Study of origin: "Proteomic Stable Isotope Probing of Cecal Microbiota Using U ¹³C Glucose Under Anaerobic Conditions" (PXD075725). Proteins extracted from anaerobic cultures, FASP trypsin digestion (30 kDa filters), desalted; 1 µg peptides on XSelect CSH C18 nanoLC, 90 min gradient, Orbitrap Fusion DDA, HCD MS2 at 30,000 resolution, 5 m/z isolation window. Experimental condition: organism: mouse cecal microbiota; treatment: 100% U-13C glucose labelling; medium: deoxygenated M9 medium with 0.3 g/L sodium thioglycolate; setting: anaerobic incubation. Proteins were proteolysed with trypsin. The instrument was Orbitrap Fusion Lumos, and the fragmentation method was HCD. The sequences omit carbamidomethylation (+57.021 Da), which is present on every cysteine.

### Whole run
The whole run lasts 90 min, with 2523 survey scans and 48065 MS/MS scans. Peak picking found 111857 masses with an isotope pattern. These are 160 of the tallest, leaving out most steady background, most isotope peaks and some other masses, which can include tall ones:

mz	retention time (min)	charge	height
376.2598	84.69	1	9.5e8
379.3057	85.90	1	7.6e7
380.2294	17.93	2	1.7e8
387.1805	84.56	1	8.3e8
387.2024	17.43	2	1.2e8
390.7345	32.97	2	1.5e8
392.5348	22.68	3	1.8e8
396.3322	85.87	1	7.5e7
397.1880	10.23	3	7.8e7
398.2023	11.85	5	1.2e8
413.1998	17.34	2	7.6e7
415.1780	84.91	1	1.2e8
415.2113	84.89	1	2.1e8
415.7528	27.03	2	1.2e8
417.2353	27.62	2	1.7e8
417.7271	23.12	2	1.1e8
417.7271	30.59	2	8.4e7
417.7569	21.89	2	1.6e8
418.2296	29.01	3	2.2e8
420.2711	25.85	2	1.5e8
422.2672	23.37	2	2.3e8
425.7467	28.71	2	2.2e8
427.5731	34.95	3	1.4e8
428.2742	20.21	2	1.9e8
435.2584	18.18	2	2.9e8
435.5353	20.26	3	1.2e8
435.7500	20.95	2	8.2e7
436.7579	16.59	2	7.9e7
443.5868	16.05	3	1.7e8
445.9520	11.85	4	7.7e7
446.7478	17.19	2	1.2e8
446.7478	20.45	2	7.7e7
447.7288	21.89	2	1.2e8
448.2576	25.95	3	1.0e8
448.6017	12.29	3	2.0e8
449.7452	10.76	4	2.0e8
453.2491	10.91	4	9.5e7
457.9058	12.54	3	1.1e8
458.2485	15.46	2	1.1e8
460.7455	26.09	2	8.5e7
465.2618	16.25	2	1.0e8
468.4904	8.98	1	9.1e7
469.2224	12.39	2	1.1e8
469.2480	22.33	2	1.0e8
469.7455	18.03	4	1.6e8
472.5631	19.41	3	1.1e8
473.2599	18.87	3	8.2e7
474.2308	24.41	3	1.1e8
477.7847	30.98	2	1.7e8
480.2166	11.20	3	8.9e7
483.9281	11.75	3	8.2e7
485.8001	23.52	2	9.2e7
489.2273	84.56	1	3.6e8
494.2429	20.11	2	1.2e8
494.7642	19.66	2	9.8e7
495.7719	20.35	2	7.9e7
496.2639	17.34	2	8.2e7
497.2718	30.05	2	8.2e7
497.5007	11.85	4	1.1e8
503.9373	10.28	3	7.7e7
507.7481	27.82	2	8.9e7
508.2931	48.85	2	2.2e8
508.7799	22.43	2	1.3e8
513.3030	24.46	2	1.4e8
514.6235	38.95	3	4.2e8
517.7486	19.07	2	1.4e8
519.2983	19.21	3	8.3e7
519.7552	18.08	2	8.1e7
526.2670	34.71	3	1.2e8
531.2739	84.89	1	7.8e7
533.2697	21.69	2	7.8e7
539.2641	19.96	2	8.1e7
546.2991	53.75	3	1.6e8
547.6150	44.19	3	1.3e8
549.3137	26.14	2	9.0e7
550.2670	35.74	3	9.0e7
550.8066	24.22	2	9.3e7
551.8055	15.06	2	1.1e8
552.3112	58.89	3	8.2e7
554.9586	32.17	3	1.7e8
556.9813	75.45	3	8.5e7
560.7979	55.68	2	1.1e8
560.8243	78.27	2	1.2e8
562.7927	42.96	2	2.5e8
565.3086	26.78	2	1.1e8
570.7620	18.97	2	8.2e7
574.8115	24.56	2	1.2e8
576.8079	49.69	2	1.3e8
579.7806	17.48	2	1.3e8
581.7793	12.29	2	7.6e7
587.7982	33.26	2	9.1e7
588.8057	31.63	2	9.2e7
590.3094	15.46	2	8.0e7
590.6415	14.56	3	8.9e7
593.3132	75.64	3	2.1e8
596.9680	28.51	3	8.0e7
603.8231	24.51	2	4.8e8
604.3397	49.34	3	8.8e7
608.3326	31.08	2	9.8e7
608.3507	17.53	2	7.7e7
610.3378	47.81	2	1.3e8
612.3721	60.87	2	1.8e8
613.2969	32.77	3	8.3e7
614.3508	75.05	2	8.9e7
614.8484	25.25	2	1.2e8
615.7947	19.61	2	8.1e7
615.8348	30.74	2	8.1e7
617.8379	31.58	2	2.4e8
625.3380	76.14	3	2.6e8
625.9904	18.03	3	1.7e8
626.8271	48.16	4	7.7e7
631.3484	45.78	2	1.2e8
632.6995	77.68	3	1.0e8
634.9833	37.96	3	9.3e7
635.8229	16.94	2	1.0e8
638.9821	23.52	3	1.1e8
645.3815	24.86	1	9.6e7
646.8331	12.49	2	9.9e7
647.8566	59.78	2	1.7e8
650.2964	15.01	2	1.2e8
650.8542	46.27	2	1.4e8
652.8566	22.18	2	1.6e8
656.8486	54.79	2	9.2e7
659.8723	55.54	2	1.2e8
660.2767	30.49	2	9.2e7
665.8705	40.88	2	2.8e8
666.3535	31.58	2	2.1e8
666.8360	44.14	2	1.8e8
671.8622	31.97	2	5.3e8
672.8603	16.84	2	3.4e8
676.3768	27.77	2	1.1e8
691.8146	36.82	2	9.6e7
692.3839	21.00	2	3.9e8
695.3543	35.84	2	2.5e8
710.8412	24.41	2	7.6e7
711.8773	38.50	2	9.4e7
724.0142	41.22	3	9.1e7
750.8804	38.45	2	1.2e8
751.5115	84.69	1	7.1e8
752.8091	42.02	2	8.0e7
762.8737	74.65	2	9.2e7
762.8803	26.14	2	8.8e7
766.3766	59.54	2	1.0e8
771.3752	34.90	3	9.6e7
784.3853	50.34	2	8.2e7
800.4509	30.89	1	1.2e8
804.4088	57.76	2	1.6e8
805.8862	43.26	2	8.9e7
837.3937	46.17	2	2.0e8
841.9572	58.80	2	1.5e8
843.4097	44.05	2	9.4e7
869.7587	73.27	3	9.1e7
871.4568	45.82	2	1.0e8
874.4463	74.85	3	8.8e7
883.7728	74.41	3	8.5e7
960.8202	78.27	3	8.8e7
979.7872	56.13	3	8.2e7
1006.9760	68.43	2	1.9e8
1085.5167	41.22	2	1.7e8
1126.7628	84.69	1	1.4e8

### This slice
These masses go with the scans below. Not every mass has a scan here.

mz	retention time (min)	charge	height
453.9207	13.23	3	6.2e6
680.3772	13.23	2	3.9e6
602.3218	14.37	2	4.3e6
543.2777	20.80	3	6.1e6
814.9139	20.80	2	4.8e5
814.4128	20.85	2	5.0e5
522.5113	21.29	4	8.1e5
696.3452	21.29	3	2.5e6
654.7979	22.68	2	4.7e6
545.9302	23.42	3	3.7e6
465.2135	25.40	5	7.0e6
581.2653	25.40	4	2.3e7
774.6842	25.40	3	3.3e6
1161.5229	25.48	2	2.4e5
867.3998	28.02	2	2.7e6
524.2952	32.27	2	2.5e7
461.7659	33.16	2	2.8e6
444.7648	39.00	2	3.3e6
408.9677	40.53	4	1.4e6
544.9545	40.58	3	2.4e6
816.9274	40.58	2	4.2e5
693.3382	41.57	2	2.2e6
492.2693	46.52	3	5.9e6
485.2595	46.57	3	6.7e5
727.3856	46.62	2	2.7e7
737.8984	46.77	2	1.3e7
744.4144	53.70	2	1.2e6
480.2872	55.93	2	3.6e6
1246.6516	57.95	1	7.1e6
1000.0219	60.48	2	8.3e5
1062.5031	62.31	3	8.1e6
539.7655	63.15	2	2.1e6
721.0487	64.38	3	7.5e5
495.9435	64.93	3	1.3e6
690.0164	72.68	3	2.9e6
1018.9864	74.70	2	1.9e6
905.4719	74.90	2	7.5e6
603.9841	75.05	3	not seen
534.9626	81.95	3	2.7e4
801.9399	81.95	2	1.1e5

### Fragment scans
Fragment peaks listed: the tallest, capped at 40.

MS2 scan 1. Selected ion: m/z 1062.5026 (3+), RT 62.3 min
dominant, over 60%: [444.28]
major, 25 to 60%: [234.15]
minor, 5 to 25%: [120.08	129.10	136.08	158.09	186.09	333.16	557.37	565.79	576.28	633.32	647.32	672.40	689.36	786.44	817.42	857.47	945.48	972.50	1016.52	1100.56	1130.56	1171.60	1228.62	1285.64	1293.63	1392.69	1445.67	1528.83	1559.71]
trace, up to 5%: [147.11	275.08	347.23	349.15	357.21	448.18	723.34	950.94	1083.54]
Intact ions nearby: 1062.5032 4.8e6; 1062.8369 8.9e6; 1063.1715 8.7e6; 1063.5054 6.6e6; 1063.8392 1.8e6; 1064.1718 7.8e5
Fragment ions:
147.11 → y1 +K
234.15 → y2 +S
347.23 → y3 +I
444.28 → y4 +P
557.37 → y5 +L
672.40 → y6 +D
786.44 → y7 +N
857.47 → y8 +A
972.50 → y9 +D
1100.56 → y10 +Q
1171.60 → y11 +A
1228.62 → y12 +G
1285.64 → y13 +G
1445.67 → y14 +C
723.34 → y14^2
1559.71 → y15 +N
186.09 → b2 +NA
333.16 → b3 +F
448.18 → b4 +D
576.28 → b5 +K
689.36 → b6 +I
817.42 → b7 +Q
945.48 → b8 +Q
1016.52 → b9 +A
1130.56 → b11 +GG
565.79 → b11^2
1293.63 → b12 +Y
647.32 → b12^2
1392.69 → b13 +V
950.94 → b17^2
129.10 → y1-H2O
1083.54 → y10-NH3
158.09 → a2
275.08 → internal-NC
349.15 → internal-SFN
357.21 → internal-DKI
120.08 → F immonium
136.08 → Y immonium
ID: NAFDKIQQAGGYVSFNCGGAQDANDLPISK (very high, 99%)

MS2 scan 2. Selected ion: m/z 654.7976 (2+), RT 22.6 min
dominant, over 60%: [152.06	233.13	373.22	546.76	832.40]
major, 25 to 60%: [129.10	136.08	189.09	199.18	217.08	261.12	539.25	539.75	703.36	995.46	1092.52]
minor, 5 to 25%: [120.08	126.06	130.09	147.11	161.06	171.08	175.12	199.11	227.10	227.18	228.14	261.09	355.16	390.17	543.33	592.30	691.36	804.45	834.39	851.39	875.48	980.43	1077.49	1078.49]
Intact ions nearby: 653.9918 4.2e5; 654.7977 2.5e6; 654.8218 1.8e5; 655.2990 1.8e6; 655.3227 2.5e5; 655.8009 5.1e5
Fragment ions:
175.12 → y1 +R
373.22 → y3 +PT
543.33 → y5 +GI
703.36 → y6 +C
832.40 → y7 +E
995.46 → y8 +Y
1092.52 → y9 +P
546.76 → y9^2
217.08 → b2 +SE
189.09 → a2
199.11 → internal-PT
227.10 → internal-EP
233.13 → internal-PY-CO
261.12 → internal-PY
390.17 → internal-EPY
136.08 → Y immonium
ID: SEPYECGIPTR (very high, 99%)

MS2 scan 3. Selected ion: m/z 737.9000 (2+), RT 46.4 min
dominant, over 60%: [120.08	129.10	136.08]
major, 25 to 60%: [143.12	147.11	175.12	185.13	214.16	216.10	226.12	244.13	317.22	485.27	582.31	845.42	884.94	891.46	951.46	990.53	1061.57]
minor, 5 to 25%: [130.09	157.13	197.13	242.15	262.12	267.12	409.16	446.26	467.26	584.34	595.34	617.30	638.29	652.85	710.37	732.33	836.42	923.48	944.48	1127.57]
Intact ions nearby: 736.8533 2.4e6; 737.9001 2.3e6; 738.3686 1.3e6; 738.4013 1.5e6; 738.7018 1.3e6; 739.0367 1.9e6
Fragment ions:
147.11 → y1 +K
317.22 → y3 +GI
446.26 → y4 +E
891.46 → y8
990.53 → y9 +V
1061.57 → y10 +A
595.34 → y11^2 +K
652.85 → y12^2 +D
485.27 → b5
584.34 → b6 +V
129.10 → y1-H2O
130.09 → y1-NH3
467.26 → b5-H2O
143.12 → a2
ID: GIDKAVSCVVEGIK (very high, 99%)
Likely interfering peptide: TNEGFNVQPFYR/2 at m/z 736.35, with y1 175.12, b2 216.10, y4 582.31, y5 710.37, y7 923.48, y9 1127.57

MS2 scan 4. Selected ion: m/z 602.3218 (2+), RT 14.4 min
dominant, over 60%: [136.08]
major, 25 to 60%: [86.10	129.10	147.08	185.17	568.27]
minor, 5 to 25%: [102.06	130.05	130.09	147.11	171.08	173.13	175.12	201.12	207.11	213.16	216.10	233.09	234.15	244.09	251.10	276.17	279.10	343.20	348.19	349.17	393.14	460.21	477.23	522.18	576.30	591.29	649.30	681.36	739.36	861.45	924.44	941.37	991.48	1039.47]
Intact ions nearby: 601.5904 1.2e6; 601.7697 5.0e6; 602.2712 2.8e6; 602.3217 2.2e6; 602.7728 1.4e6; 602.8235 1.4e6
Fragment ions:
147.08 → y1 +Q
343.20 → y3 +PV
991.48 → y8
213.16 → b2 +IV
861.45 → b7
130.05 → y1-NH3
681.36 → b6-NH3
185.17 → a2
86.10 → L/I immonium
102.06 → E immonium
136.08 → Y immonium
ID: IVNNEKYPVQ (very low, 25%)

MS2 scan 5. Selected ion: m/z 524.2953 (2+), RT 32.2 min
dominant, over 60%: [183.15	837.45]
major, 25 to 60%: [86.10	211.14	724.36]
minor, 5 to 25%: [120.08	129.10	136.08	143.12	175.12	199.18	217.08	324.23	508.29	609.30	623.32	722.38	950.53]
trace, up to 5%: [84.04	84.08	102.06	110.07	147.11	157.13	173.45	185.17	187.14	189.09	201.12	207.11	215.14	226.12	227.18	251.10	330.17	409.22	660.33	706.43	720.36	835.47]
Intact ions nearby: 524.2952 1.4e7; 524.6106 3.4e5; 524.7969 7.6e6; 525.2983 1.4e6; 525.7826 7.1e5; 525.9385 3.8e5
Fragment ions:
175.12 → y1 +R
409.22 → y3 +YA
508.29 → y4 +V
623.32 → y5 +D
724.36 → y6 +T
837.45 → y7 +I
950.53 → y8 +I
211.14 → b2 +PI
324.23 → b3 +I
183.15 → a2
187.14 → internal-IT-CO
189.09 → internal-TD-CO
199.18 → internal-II-CO
215.14 → internal-IT
217.08 → internal-TD
227.18 → internal-II
330.17 → internal-ITD
86.10 → L/I immonium
136.08 → Y immonium
ID: PIITDVYAR (very high, 99%)

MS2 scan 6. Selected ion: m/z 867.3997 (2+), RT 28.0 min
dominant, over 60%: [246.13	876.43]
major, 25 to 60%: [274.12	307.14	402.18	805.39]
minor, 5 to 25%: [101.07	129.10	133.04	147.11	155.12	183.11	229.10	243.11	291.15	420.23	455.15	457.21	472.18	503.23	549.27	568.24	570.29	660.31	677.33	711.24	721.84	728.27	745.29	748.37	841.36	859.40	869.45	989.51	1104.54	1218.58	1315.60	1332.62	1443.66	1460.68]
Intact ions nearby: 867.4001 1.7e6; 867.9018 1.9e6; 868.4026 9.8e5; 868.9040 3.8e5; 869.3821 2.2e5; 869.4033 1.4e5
Fragment ions:
147.11 → y1 +K
307.14 → y2 +C
420.23 → y3 +L
549.27 → y4 +E
677.33 → y5 +Q
748.37 → y6 +A
805.39 → y7 +G
876.43 → y8 +A
989.51 → y9 +I
1104.54 → y10 +D
1218.58 → y11 +N
1332.62 → y12 +N
1460.68 → y13 +Q
274.12 → b2 +CL
402.18 → b3 +Q
745.29 → b6 +NND
129.10 → y1-H2O
660.31 → y5-NH3
859.40 → y8-NH3
1315.60 → y12-NH3
1443.66 → y13-NH3
721.84 → y13-H2O^2
728.27 → b6-NH3
841.36 → b7-NH3
133.04 → a1
246.13 → a2
243.11 → internal-QN
457.21 → internal-NNDI
472.18 → internal-QNND
101.07 → Q immonium
ID: CLQNNDIAGAQELCK (very high, 99%)

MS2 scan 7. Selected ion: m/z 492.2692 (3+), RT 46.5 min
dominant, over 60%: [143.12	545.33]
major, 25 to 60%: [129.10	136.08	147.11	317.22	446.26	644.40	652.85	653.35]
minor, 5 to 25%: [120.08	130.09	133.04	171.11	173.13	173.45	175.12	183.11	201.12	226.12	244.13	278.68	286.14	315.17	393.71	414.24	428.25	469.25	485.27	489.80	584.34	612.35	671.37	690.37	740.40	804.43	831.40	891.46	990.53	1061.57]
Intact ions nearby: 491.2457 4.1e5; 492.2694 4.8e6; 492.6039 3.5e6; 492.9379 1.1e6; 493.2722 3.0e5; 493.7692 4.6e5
The same neutral mass as scan 3, in a different charge state and at about the same time. Recurring here: scan 3's b6, y1, y3, y4, y8, y9, y10 and y12^2.
Fragment ions:
147.11 → y1 +K
317.22 → y3 +GI
446.26 → y4 +E
545.33 → y5 +V
644.40 → y6 +V
804.43 → y7 +C
891.46 → y8 +S
990.53 → y9 +V
1061.57 → y10 +A
652.85 → y12^2 +DK
171.11 → b2 +GI
286.14 → b3 +D
414.24 → b4 +K
485.27 → b5 +A
584.34 → b6 +V
671.37 → b7 +S
831.40 → b8 +C
129.10 → y1-H2O
130.09 → y1-NH3
428.25 → y4-H2O
393.71 → y7-H2O^2
143.12 → a2
244.13 → internal-DK
315.17 → internal-DKA
133.04 → C(cam) immonium
653.35 → y12^2 13C
ID: GIDKAVSCVVEGIK (very high, 99%)

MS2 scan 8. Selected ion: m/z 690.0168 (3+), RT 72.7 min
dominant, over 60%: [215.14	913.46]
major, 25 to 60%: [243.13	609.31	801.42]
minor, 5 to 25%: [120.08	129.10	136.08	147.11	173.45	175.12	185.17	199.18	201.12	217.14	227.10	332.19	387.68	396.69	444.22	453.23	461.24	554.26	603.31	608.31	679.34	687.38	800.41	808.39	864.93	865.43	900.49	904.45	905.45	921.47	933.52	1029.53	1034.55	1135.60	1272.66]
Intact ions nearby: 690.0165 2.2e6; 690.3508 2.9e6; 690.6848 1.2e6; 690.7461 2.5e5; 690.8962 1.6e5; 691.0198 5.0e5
Fragment ions:
147.11 → y1 +K
332.19 → y3 +NA
461.24 → y4 +E
608.31 → y5 +F
679.34 → y6 +A
808.39 → y7 +E
921.47 → y8 +L
1034.55 → y9 +I
1135.60 → y10 +T
1272.66 → y11 +H
800.41 → y14^2 +NNV
864.93 → y15^2 +E
913.46 → y16^2 +P
609.31 → y16^3
243.13 → b2 +IE
129.10 → y1-H2O
201.12 → y2-NH3
215.14 → a2
227.10 → internal-EP
554.26 → internal-PENNV
120.08 → F immonium
865.43 → y15^2 13C
ID: IEPENNVHTILEAFENAK (very high, 99%)

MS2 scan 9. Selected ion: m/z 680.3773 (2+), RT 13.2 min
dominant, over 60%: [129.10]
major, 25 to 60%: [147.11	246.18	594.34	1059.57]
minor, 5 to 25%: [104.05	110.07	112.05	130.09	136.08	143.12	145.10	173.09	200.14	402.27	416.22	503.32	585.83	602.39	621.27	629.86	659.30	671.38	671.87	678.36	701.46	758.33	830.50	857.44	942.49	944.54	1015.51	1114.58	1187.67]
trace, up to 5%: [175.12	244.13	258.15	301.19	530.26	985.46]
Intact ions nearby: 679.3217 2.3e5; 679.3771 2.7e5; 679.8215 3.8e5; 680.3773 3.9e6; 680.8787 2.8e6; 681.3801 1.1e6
Fragment ions:
147.11 → y1 +K
246.18 → y2 +V
402.27 → y4 +GV
503.32 → y5 +T
602.39 → y6 +V
701.46 → y7 +V
830.50 → y8 +E
944.54 → y9 +N
1059.57 → y10 +D
1187.67 → y11 +K
594.34 → y11^2
629.86 → y12^2 +A
173.09 → b2 +TA
301.19 → b3 +K
416.22 → b4 +D
530.26 → b5 +N
659.30 → b6 +E
857.44 → b8 +VV
1015.51 → b10 +TG
1114.58 → b11 +V
129.10 → y1-H2O
130.09 → y1-NH3
585.83 → y11-NH3^2
145.10 → a2
671.38 → p-H2O^2
671.87 → p-NH3^2
200.14 → internal-AK
244.13 → internal-KD
258.15 → internal-VTG
ID: TAKDNEVVTGVVK (very high, 99%)

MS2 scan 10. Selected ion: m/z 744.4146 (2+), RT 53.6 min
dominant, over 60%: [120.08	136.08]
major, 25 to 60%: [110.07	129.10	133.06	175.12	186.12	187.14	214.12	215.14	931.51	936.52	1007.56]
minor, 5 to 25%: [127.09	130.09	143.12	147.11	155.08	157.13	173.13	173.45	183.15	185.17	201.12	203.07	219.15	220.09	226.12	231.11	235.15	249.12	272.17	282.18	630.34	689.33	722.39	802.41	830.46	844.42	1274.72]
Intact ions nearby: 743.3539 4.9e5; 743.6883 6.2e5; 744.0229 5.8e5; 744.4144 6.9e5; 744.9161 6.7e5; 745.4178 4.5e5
Fragment ions:
147.11 → y1 +K
722.39 → y6
936.52 → y8 +TL
1007.56 → y9 +A
1274.72 → y12 +GPL
214.12 → b2 +NV
129.10 → y1-H2O
130.09 → y1-NH3
186.12 → a2
282.18 → internal-PLA
136.08 → Y immonium
ID: NVGPLATLNANYIK (high, 90%)

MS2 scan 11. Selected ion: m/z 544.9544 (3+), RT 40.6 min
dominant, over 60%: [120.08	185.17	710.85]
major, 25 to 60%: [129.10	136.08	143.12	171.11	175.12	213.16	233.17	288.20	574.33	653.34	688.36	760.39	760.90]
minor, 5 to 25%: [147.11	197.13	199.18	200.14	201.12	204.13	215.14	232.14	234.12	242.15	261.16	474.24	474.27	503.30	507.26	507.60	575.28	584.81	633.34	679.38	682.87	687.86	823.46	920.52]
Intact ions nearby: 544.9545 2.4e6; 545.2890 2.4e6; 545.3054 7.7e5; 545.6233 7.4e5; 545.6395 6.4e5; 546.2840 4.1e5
Fragment ions:
175.12 → y1 +R
232.14 → y2 +G
474.27 → y4 +IE
584.81 → y9^2
653.34 → y10^2 +H
710.85 → y11^2 +D
474.24 → y11^3
760.39 → y12^2 +V
507.26 → y12^3
213.16 → b2 +LV
185.17 → a2
120.08 → F immonium
136.08 → Y immonium
507.60 → y12^3 13C
ID: LVDHFRDYLIEGR (very high, 98%)

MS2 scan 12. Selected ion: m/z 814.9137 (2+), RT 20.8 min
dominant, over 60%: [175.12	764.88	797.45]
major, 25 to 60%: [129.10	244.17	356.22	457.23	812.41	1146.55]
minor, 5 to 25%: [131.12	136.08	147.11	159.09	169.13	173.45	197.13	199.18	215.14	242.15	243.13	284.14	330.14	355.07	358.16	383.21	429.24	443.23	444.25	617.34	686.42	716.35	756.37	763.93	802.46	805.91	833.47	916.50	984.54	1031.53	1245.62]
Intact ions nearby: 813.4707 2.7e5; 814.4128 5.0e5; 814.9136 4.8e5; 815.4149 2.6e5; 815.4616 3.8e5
Fragment ions:
175.12 → y1 +R
617.34 → y5
802.46 → y7 +GK
916.50 → y8 +N
1031.53 → y9 +D
1146.55 → y10 +D
1245.62 → y11 +V
716.35 → y12^2 +W
764.88 → y13^2 +P
197.13 → b2 +VP
383.21 → b3 +W
756.37 → y13-NH3^2
169.13 → a2
805.91 → p-NH3^2
284.14 → internal-PW
443.23 → internal-TQVN
159.09 → W immonium
ID: VPWVDDNGKTQVNR picked at isotope +1 (very high, 99%)

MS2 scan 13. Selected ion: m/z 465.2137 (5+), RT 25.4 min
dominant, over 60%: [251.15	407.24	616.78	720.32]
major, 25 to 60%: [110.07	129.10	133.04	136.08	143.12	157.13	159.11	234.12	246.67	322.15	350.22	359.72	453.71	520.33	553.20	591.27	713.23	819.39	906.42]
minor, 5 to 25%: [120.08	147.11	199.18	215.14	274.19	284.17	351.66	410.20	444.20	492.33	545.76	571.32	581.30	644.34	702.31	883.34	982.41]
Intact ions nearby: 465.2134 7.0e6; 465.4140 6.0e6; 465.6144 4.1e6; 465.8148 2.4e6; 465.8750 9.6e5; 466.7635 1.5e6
Fragment ions:
147.11 → y1 +K
284.17 → y2 +H
444.20 → y3 +C
591.27 → y4 +F
720.32 → y5 +E
819.39 → y6 +V
410.20 → y6^2
906.42 → y7 +S
453.71 → y7^2
545.76 → y9^2 +PS
251.15 → b2 +LH
350.22 → b3 +V
407.24 → b4 +G
520.33 → b5 +I
616.78 → b12^2
129.10 → y1-H2O
702.31 → y5-H2O
351.66 → y5-H2O^2
492.33 → a5
110.07 → H immonium
120.08 → F immonium
133.04 → C(cam) immonium
ID: LHVGICGEHGGDPSSVEFCHK (very high, 99%)

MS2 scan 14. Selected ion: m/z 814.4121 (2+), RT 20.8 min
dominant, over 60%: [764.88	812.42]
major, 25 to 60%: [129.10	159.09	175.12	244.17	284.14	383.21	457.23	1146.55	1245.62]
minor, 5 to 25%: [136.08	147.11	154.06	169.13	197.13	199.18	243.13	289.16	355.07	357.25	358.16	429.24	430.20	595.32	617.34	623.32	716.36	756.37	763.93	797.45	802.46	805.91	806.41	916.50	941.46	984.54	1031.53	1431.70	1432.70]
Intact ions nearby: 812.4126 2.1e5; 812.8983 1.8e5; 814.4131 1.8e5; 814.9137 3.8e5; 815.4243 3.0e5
Fragment ions:
175.12 → y1 +R
289.16 → y2 +N
617.34 → y5 +TQV
802.46 → y7 +GK
916.50 → y8 +N
1031.53 → y9 +D
1146.55 → y10 +D
1245.62 → y11 +V
623.32 → y11^2
1431.70 → y12 +W
716.36 → y12^2
764.88 → y13^2 +P
197.13 → b2 +VP
383.21 → b3 +W
756.37 → y13-NH3^2
169.13 → a2
805.91 → p-NH3^2
284.14 → internal-PW
159.09 → W immonium
806.41 → p-NH3^2 13C
1432.70 → y12 13C
ID: VPWVDDNGKTQVNR (very high, 99%)

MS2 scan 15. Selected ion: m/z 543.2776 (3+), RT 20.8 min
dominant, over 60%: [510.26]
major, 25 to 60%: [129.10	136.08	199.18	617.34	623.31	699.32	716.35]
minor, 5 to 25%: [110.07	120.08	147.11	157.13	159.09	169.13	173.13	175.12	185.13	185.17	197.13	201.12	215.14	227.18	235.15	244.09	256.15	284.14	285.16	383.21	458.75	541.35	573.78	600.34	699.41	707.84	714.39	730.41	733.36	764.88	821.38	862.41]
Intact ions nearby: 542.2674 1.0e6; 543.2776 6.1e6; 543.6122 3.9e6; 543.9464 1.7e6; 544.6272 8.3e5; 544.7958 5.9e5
Same neutral mass as scan 14, at another charge and at about the same time. Shared peaks include that scan's b2, b3, y1, y5, y11^2, y12^2 and y13^2.
Fragment ions:
175.12 → y1 +R
617.34 → y5
458.75 → y8^2 +NGK
573.78 → y10^2 +DD
623.31 → y11^2 +V
716.35 → y12^2 +W
764.88 → y13^2 +P
510.26 → y13^3
197.13 → b2 +VP
383.21 → b3 +W
707.84 → y12-NH3^2
169.13 → a2
159.09 → W immonium
ID: VPWVDDNGKTQVNR (very high, 99%)

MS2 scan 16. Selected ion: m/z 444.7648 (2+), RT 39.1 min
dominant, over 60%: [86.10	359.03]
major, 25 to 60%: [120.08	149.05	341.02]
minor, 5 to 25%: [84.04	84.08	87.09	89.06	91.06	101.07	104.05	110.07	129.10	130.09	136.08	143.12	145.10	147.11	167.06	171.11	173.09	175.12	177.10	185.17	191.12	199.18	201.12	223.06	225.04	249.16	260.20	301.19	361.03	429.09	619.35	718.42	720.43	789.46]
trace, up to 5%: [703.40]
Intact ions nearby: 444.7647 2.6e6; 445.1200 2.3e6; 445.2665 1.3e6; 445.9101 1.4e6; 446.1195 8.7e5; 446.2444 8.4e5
Fragment ions:
147.11 → y1 +K
260.20 → y2 +I
619.35 → y5 +DML
718.42 → y6 +V
789.46 → y7 +A
171.11 → b2 +VA
129.10 → y1-H2O
130.09 → y1-NH3
143.12 → a2
84.08 → K-NH3 immonium
86.10 → L/I immonium
104.05 → M immonium
ID: VAVDMLIK (very high, 99%)

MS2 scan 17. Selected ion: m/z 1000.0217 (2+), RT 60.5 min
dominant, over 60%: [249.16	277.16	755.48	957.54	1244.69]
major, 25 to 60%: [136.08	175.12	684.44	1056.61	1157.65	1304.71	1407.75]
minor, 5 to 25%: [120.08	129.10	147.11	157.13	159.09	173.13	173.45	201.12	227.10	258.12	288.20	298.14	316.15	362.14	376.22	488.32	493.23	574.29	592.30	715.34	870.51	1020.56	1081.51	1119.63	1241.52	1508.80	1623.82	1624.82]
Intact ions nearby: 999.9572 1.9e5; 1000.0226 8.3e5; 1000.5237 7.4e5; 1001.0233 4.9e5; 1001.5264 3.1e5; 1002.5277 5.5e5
Fragment ions:
175.12 → y1 +R
288.20 → y2 +I
488.32 → y4 +TV
684.44 → y6 +PV
755.48 → y7 +A
870.51 → y8 +D
957.54 → y9 +S
1056.61 → y10 +V
1157.65 → y11 +T
1244.69 → y12 +S
1407.75 → y13 +Y
1508.80 → y14 +T
1623.82 → y15 +D
277.16 → b2 +YL
376.22 → b3 +V
592.30 → b5 +DT
574.29 → b5-H2O
249.16 → a2
173.13 → internal-TV-CO
201.12 → internal-TV
298.14 → internal-VDT-H2O
316.15 → internal-VDT
136.08 → Y immonium
1624.82 → y15 13C
ID: YLVDTYSTVSDAPVTVIR (very high, 99%)

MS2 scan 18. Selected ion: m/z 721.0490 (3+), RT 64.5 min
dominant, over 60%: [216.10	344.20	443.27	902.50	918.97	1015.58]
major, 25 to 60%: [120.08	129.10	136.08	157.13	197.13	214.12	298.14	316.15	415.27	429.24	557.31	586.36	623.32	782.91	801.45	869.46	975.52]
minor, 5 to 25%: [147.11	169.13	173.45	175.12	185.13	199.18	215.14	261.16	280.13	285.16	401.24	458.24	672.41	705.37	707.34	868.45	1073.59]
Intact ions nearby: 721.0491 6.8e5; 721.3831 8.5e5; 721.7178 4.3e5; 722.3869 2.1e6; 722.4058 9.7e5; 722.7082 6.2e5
Fragment ions:
147.11 → y1 +K
586.36 → y5
1073.59 → y10
782.91 → y15^2
214.12 → b3 +VGG
285.16 → b4 +A
129.10 → a2
120.08 → F immonium
ID: VGGAQAIAAMAFGTESIPKVDK (high, 90%)

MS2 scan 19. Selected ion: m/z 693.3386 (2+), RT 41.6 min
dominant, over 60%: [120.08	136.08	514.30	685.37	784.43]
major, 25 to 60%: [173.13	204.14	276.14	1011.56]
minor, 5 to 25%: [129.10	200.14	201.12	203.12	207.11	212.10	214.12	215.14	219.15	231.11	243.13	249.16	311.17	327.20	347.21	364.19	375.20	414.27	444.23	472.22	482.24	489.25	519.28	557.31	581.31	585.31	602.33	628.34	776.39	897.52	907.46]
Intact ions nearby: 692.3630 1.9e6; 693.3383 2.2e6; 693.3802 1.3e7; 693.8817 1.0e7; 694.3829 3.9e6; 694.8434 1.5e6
Fragment ions:
776.39 → y8
243.13 → b2 +IE
215.14 → a2
120.08 → F immonium
136.08 → Y immonium
ID: IEFGYTGGTIDGR (very low, 35%)
Likely interfering peptide: AGFVNIVGNPNVGK/2 at m/z 693.38, with y2 204.14, b3 276.14, b4 375.20, b5 489.25, y5 514.30, b6 602.33, y6 628.34, y7 685.37, y8 784.43, y9 897.52, y10 1011.56

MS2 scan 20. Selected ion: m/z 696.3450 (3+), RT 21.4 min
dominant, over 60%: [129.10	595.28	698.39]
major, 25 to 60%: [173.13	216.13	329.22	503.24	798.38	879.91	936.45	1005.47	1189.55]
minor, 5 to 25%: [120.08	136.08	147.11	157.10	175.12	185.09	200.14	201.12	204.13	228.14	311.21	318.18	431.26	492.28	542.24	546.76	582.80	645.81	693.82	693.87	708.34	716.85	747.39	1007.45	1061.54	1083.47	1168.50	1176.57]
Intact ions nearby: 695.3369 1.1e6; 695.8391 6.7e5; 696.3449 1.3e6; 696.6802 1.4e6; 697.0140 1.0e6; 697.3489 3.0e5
Fragment ions:
147.11 → y1 +K
204.13 → y2 +G
318.18 → y3 +N
431.26 → y4 +L
1061.54 → y9
1176.57 → y10 +D
716.85 → y12^2 +QQ
798.38 → y13^2 +Y
879.91 → y14^2 +Y
936.45 → y15^2 +I
216.13 → b2 +SK
329.22 → b3 +I
492.28 → b4 +Y
129.10 → y1-H2O
708.34 → y12-NH3^2
311.21 → b3-H2O
136.08 → Y immonium
ID: SKIYYQQDCDLNKLNGK (very high, 99%)

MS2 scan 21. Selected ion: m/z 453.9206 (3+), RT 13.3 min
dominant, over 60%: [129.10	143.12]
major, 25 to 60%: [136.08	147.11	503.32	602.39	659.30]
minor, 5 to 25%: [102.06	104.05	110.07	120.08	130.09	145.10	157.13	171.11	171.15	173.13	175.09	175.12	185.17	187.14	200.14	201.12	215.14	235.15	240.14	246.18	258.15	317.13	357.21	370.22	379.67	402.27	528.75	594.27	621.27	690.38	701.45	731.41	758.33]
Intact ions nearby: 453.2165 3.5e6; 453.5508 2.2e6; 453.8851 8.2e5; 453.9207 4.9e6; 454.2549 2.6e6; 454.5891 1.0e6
The same neutral mass as scan 9, at another charge and at about the same time. Recurring here: that scan's b6, y1, y2, y4, y5 and y6.
Fragment ions:
147.11 → y1 +K
246.18 → y2 +V
173.13 → y3^2 +V
402.27 → y4 +G
503.32 → y5 +T
602.39 → y6 +V
659.30 → b6
129.10 → y1-H2O
130.09 → y1-NH3
145.10 → a2
240.14 → internal-VTG-H2O
258.15 → internal-VTG
357.21 → internal-VVTG
102.06 → E immonium
ID: TAKDNEVVTGVVK (very high, 99%)

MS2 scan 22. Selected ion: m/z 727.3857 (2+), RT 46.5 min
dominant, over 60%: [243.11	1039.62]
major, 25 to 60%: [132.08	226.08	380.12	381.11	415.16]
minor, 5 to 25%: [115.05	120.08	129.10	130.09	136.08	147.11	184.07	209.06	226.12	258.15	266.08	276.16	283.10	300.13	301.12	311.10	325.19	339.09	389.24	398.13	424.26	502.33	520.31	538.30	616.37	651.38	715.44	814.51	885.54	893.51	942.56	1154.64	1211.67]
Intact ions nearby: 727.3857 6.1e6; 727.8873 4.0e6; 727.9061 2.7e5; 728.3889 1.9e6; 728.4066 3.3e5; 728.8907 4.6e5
Fragment ions:
147.11 → y1 +K
276.16 → y2 +E
389.24 → y3 +L
502.33 → y4 +I
616.37 → y5 +N
715.44 → y6 +V
814.51 → y7 +V
885.54 → y8 +A
942.56 → y9 +G
1039.62 → y10 +P
520.31 → y10^2
1154.64 → y11 +D
1211.67 → y12 +G
243.11 → b2 +NQ
300.13 → b3 +G
415.16 → b4 +D
129.10 → y1-H2O
130.09 → y1-NH3
258.15 → y2-H2O
226.08 → b2-NH3
283.10 → b3-NH3
398.13 → b4-NH3
226.12 → internal-PGA
301.12 → internal-QGD
325.19 → internal-PGAV
424.26 → internal-PGAVV
538.30 → internal-PGAVVN
ID: NQGDPGAVVNILEK (very high, 99%)

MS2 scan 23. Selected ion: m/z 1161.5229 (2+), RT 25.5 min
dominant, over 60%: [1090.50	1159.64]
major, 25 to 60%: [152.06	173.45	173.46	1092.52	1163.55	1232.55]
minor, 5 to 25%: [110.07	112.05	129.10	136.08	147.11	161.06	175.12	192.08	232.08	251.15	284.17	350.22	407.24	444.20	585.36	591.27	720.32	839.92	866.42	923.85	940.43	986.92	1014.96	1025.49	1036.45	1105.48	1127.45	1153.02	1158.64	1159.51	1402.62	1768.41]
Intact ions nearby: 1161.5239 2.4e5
Same neutral mass as scan 13, in a different charge state and at about the same time. The peaks in common include scan 13's b2, b3, b4, y1, y2, y3, y4 and y5.
Fragment ions:
147.11 → y1 +K
284.17 → y2 +H
444.20 → y3 +C
591.27 → y4 +F
720.32 → y5 +E
1090.50 → y9
986.92 → y18^2
1036.45 → y19^2 +V
251.15 → b2 +LH
350.22 → b3 +V
407.24 → b4 +G
866.42 → b8
1232.55 → b12
129.10 → y1-H2O
1153.02 → p-NH3^2
110.07 → H immonium
ID: LHVGICGEHGGDPSSVEFCHK (very high, 99%)

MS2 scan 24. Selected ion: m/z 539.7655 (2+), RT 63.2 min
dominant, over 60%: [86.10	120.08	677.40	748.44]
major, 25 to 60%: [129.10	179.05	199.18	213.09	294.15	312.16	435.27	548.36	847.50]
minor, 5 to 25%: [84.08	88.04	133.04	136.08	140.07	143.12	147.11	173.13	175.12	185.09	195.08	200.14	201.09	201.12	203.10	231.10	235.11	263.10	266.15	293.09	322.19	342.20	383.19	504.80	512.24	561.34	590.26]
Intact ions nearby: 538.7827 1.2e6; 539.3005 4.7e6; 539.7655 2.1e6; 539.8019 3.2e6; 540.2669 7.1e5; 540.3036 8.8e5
Fragment ions:
179.05 → y1 +C
293.09 → y2 +N
590.26 → y5 +PLS
342.20 → b3 +IID
199.18 → a2
86.10 → L/I immonium
88.04 → D immonium
120.08 → F immonium
133.04 → C(cam) immonium
ID: IIDFPLSNC (moderate, 65%)

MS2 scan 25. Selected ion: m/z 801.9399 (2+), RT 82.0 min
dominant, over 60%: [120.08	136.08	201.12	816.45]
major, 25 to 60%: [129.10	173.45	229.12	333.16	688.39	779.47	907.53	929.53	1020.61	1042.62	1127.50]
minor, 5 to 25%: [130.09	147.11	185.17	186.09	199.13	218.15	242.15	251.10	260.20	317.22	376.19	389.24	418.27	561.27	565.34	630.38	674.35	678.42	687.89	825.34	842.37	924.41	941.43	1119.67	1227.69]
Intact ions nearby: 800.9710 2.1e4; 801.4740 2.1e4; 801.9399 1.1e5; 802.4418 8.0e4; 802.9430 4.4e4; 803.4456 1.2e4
Fragment ions:
147.11 → y1 +K
260.20 → y2 +I
389.24 → y3 +E
630.38 → y5 +IQ
816.45 → y7 +GE
929.53 → y8 +L
1042.62 → y9 +L
1227.69 → y11 +GQ
687.89 → y12^2 +F
229.12 → b2 +DL
376.19 → b3 +F
561.27 → b5 +GQ
674.35 → b6 +L
129.10 → y1-H2O
130.09 → y1-NH3
201.12 → a2
186.09 → internal-GQ
242.15 → internal-QL
333.16 → internal-FGQ
120.08 → F immonium
688.39 → y12^2 13C
ID: DLFGQLLGEIQEIK (very high, 99%)

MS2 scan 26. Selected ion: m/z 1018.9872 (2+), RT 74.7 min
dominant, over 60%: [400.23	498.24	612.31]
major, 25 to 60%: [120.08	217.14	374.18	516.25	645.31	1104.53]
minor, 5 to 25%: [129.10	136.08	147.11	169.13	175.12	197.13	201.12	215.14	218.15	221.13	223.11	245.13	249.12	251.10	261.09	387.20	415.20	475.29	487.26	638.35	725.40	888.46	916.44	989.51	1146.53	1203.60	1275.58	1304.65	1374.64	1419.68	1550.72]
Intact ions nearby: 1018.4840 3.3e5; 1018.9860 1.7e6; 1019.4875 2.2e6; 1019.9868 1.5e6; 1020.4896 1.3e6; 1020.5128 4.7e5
Fragment ions: none made
ID: unknown

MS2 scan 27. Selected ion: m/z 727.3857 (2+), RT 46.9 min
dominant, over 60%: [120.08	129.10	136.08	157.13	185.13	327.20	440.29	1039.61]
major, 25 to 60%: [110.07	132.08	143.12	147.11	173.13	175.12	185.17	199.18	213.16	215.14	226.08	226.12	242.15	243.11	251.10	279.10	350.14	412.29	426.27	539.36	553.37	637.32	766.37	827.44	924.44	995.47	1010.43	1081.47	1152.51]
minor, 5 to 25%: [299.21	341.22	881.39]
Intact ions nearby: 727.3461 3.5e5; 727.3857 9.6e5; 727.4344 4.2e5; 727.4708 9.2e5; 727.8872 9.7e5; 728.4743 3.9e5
Same precursor as scan 22 and at about the same time. Recurring here: scan 22's b2, y1 and y10.
Fragment ions:
147.11 → y1 +K
1039.61 → y10
243.11 → b2 +NQ
129.10 → y1-H2O
226.08 → b2-NH3
ID: NQGDPGAVVNILEK (low, 60%)

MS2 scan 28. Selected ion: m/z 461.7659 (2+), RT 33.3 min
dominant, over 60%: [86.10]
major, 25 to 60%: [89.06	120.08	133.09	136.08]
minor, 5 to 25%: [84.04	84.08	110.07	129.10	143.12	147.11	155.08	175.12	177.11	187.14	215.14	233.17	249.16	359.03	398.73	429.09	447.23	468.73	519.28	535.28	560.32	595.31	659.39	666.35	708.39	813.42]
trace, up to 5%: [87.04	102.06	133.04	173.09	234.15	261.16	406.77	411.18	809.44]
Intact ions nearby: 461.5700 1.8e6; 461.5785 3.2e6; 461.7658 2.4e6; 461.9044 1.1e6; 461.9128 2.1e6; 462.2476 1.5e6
Fragment ions:
147.11 → y1 +K
595.31 → y5
708.39 → y6 +I
809.44 → y7 +T
215.14 → b2 +IT
129.10 → y1-H2O
187.14 → a2
84.08 → K-NH3 immonium
86.10 → L/I immonium
136.08 → Y immonium
ID: ITIYDVAK (moderate, 75%)

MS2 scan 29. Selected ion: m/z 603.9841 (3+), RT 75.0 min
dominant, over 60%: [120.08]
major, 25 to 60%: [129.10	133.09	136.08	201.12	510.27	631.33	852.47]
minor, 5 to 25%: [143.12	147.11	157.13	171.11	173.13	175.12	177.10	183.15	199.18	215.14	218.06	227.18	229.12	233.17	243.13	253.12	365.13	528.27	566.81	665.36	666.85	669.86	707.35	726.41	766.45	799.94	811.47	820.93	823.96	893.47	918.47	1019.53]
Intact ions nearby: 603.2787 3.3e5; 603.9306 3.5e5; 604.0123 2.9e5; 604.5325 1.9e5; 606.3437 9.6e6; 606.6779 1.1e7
Fragment ions:
175.12 → y1 +R
120.08 → F immonium
136.08 → Y immonium
ID: VFAIAQALEEGYTIER (low, 55%)

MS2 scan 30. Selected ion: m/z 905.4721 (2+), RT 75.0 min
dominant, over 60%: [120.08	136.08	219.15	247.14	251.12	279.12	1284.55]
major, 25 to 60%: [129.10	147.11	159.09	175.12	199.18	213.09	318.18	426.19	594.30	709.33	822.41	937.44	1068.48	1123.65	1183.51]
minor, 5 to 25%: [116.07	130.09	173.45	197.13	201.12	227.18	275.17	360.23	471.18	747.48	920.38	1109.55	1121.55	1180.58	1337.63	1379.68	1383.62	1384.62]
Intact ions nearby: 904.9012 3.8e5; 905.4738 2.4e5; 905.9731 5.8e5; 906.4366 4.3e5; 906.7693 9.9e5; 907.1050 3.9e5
Fragment ions:
175.12 → y1 +R
1109.55 → y9
1180.58 → y10 +A
1379.68 → y12 +AQ
247.14 → b2 +VF
318.18 → b3 +A
219.15 → a2
120.08 → F immonium
136.08 → Y immonium
ID: VFAIAQALEEGYTIER (high, 90%)

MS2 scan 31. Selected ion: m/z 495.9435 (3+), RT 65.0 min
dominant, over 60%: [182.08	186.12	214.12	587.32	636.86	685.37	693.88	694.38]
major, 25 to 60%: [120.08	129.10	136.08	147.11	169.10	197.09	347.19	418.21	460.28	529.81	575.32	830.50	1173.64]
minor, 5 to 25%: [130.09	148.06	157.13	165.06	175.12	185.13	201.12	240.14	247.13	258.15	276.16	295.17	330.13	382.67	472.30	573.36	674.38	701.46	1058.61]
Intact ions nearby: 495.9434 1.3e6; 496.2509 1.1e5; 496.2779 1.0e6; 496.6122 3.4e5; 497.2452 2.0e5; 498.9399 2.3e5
Fragment ions:
147.11 → y1 +K
276.16 → y2 +E
347.19 → y3 +A
460.28 → y4 +L
573.36 → y5 +I
701.46 → y6 +K
830.50 → y7 +E
472.30 → y8^2 +L
1058.61 → y9 +D
529.81 → y9^2
1173.64 → y10 +D
587.32 → y10^2
636.86 → y11^2 +V
693.88 → y12^2 +N
214.12 → b2 +VN
129.10 → y1-H2O
130.09 → y1-NH3
258.15 → y2-H2O
685.37 → y12-NH3^2
197.09 → b2-NH3
186.12 → a2
157.13 → internal-LA-CO
185.13 → internal-LA
330.13 → internal-VDD
694.38 → y12^2 13C
ID: VNVDDLEKILAEK (very high, 99%)

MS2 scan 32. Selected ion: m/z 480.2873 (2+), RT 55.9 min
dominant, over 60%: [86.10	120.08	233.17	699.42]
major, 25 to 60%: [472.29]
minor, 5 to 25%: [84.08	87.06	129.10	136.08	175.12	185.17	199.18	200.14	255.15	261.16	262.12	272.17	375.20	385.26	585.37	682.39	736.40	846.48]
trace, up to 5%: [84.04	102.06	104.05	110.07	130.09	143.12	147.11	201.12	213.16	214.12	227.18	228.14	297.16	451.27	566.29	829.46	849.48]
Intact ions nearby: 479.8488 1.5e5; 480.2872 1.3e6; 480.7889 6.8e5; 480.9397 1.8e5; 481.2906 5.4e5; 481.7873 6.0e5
Fragment ions:
175.12 → y1 +R
272.17 → y2 +P
385.26 → y3 +L
472.29 → y4 +S
585.37 → y5 +I
699.42 → y6 +N
846.48 → y7 +F
261.16 → b2 +LF
375.20 → b3 +N
255.15 → y2-NH3
228.14 → y4-NH3^2
682.39 → y6-NH3
829.46 → y7-NH3
233.17 → a2
201.12 → internal-IS
262.12 → internal-FN
86.10 → L/I immonium
87.06 → N immonium
120.08 → F immonium
ID: LFNISLPR (very high, 98%)

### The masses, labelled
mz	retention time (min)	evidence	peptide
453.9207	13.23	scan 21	TAKDNEVVTGVVK
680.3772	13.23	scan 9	TAKDNEVVTGVVK
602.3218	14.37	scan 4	IVNNEKYPVQ (only a guess)
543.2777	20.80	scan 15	VPWVDDNGKTQVNR
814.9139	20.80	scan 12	VPWVDDNGKTQVNR picked at isotope +1
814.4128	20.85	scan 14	VPWVDDNGKTQVNR
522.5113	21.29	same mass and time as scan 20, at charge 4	SKIYYQQDCDLNKLNGK
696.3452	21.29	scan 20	SKIYYQQDCDLNKLNGK
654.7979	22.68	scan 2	SEPYECGIPTR
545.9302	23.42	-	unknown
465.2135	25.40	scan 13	LHVGICGEHGGDPSSVEFCHK
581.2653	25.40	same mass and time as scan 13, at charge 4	LHVGICGEHGGDPSSVEFCHK
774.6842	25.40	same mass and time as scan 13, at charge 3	LHVGICGEHGGDPSSVEFCHK
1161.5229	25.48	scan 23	LHVGICGEHGGDPSSVEFCHK
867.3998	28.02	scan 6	CLQNNDIAGAQELCK
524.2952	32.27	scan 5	PIITDVYAR
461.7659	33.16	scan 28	ITIYDVAK (uncertain)
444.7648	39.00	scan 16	VAVDMLIK
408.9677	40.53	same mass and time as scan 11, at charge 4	LVDHFRDYLIEGR
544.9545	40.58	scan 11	LVDHFRDYLIEGR
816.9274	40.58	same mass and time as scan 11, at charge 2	LVDHFRDYLIEGR
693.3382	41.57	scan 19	IEFGYTGGTIDGR (only a guess)
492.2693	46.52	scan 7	GIDKAVSCVVEGIK
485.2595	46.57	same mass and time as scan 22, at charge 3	NQGDPGAVVNILEK
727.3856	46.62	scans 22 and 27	NQGDPGAVVNILEK
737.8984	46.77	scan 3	GIDKAVSCVVEGIK
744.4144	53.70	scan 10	NVGPLATLNANYIK
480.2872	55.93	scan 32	LFNISLPR
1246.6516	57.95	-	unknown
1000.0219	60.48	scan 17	YLVDTYSTVSDAPVTVIR
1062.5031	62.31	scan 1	NAFDKIQQAGGYVSFNCGGAQDANDLPISK
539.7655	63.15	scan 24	IIDFPLSNC (uncertain)
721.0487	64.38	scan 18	VGGAQAIAAMAFGTESIPKVDK
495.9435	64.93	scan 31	VNVDDLEKILAEK
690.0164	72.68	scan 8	IEPENNVHTILEAFENAK
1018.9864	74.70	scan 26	unknown
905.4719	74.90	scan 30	VFAIAQALEEGYTIER
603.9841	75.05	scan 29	VFAIAQALEEGYTIER (uncertain)
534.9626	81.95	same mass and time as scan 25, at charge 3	DLFGQLLGEIQEIK
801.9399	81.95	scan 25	DLFGQLLGEIQEIK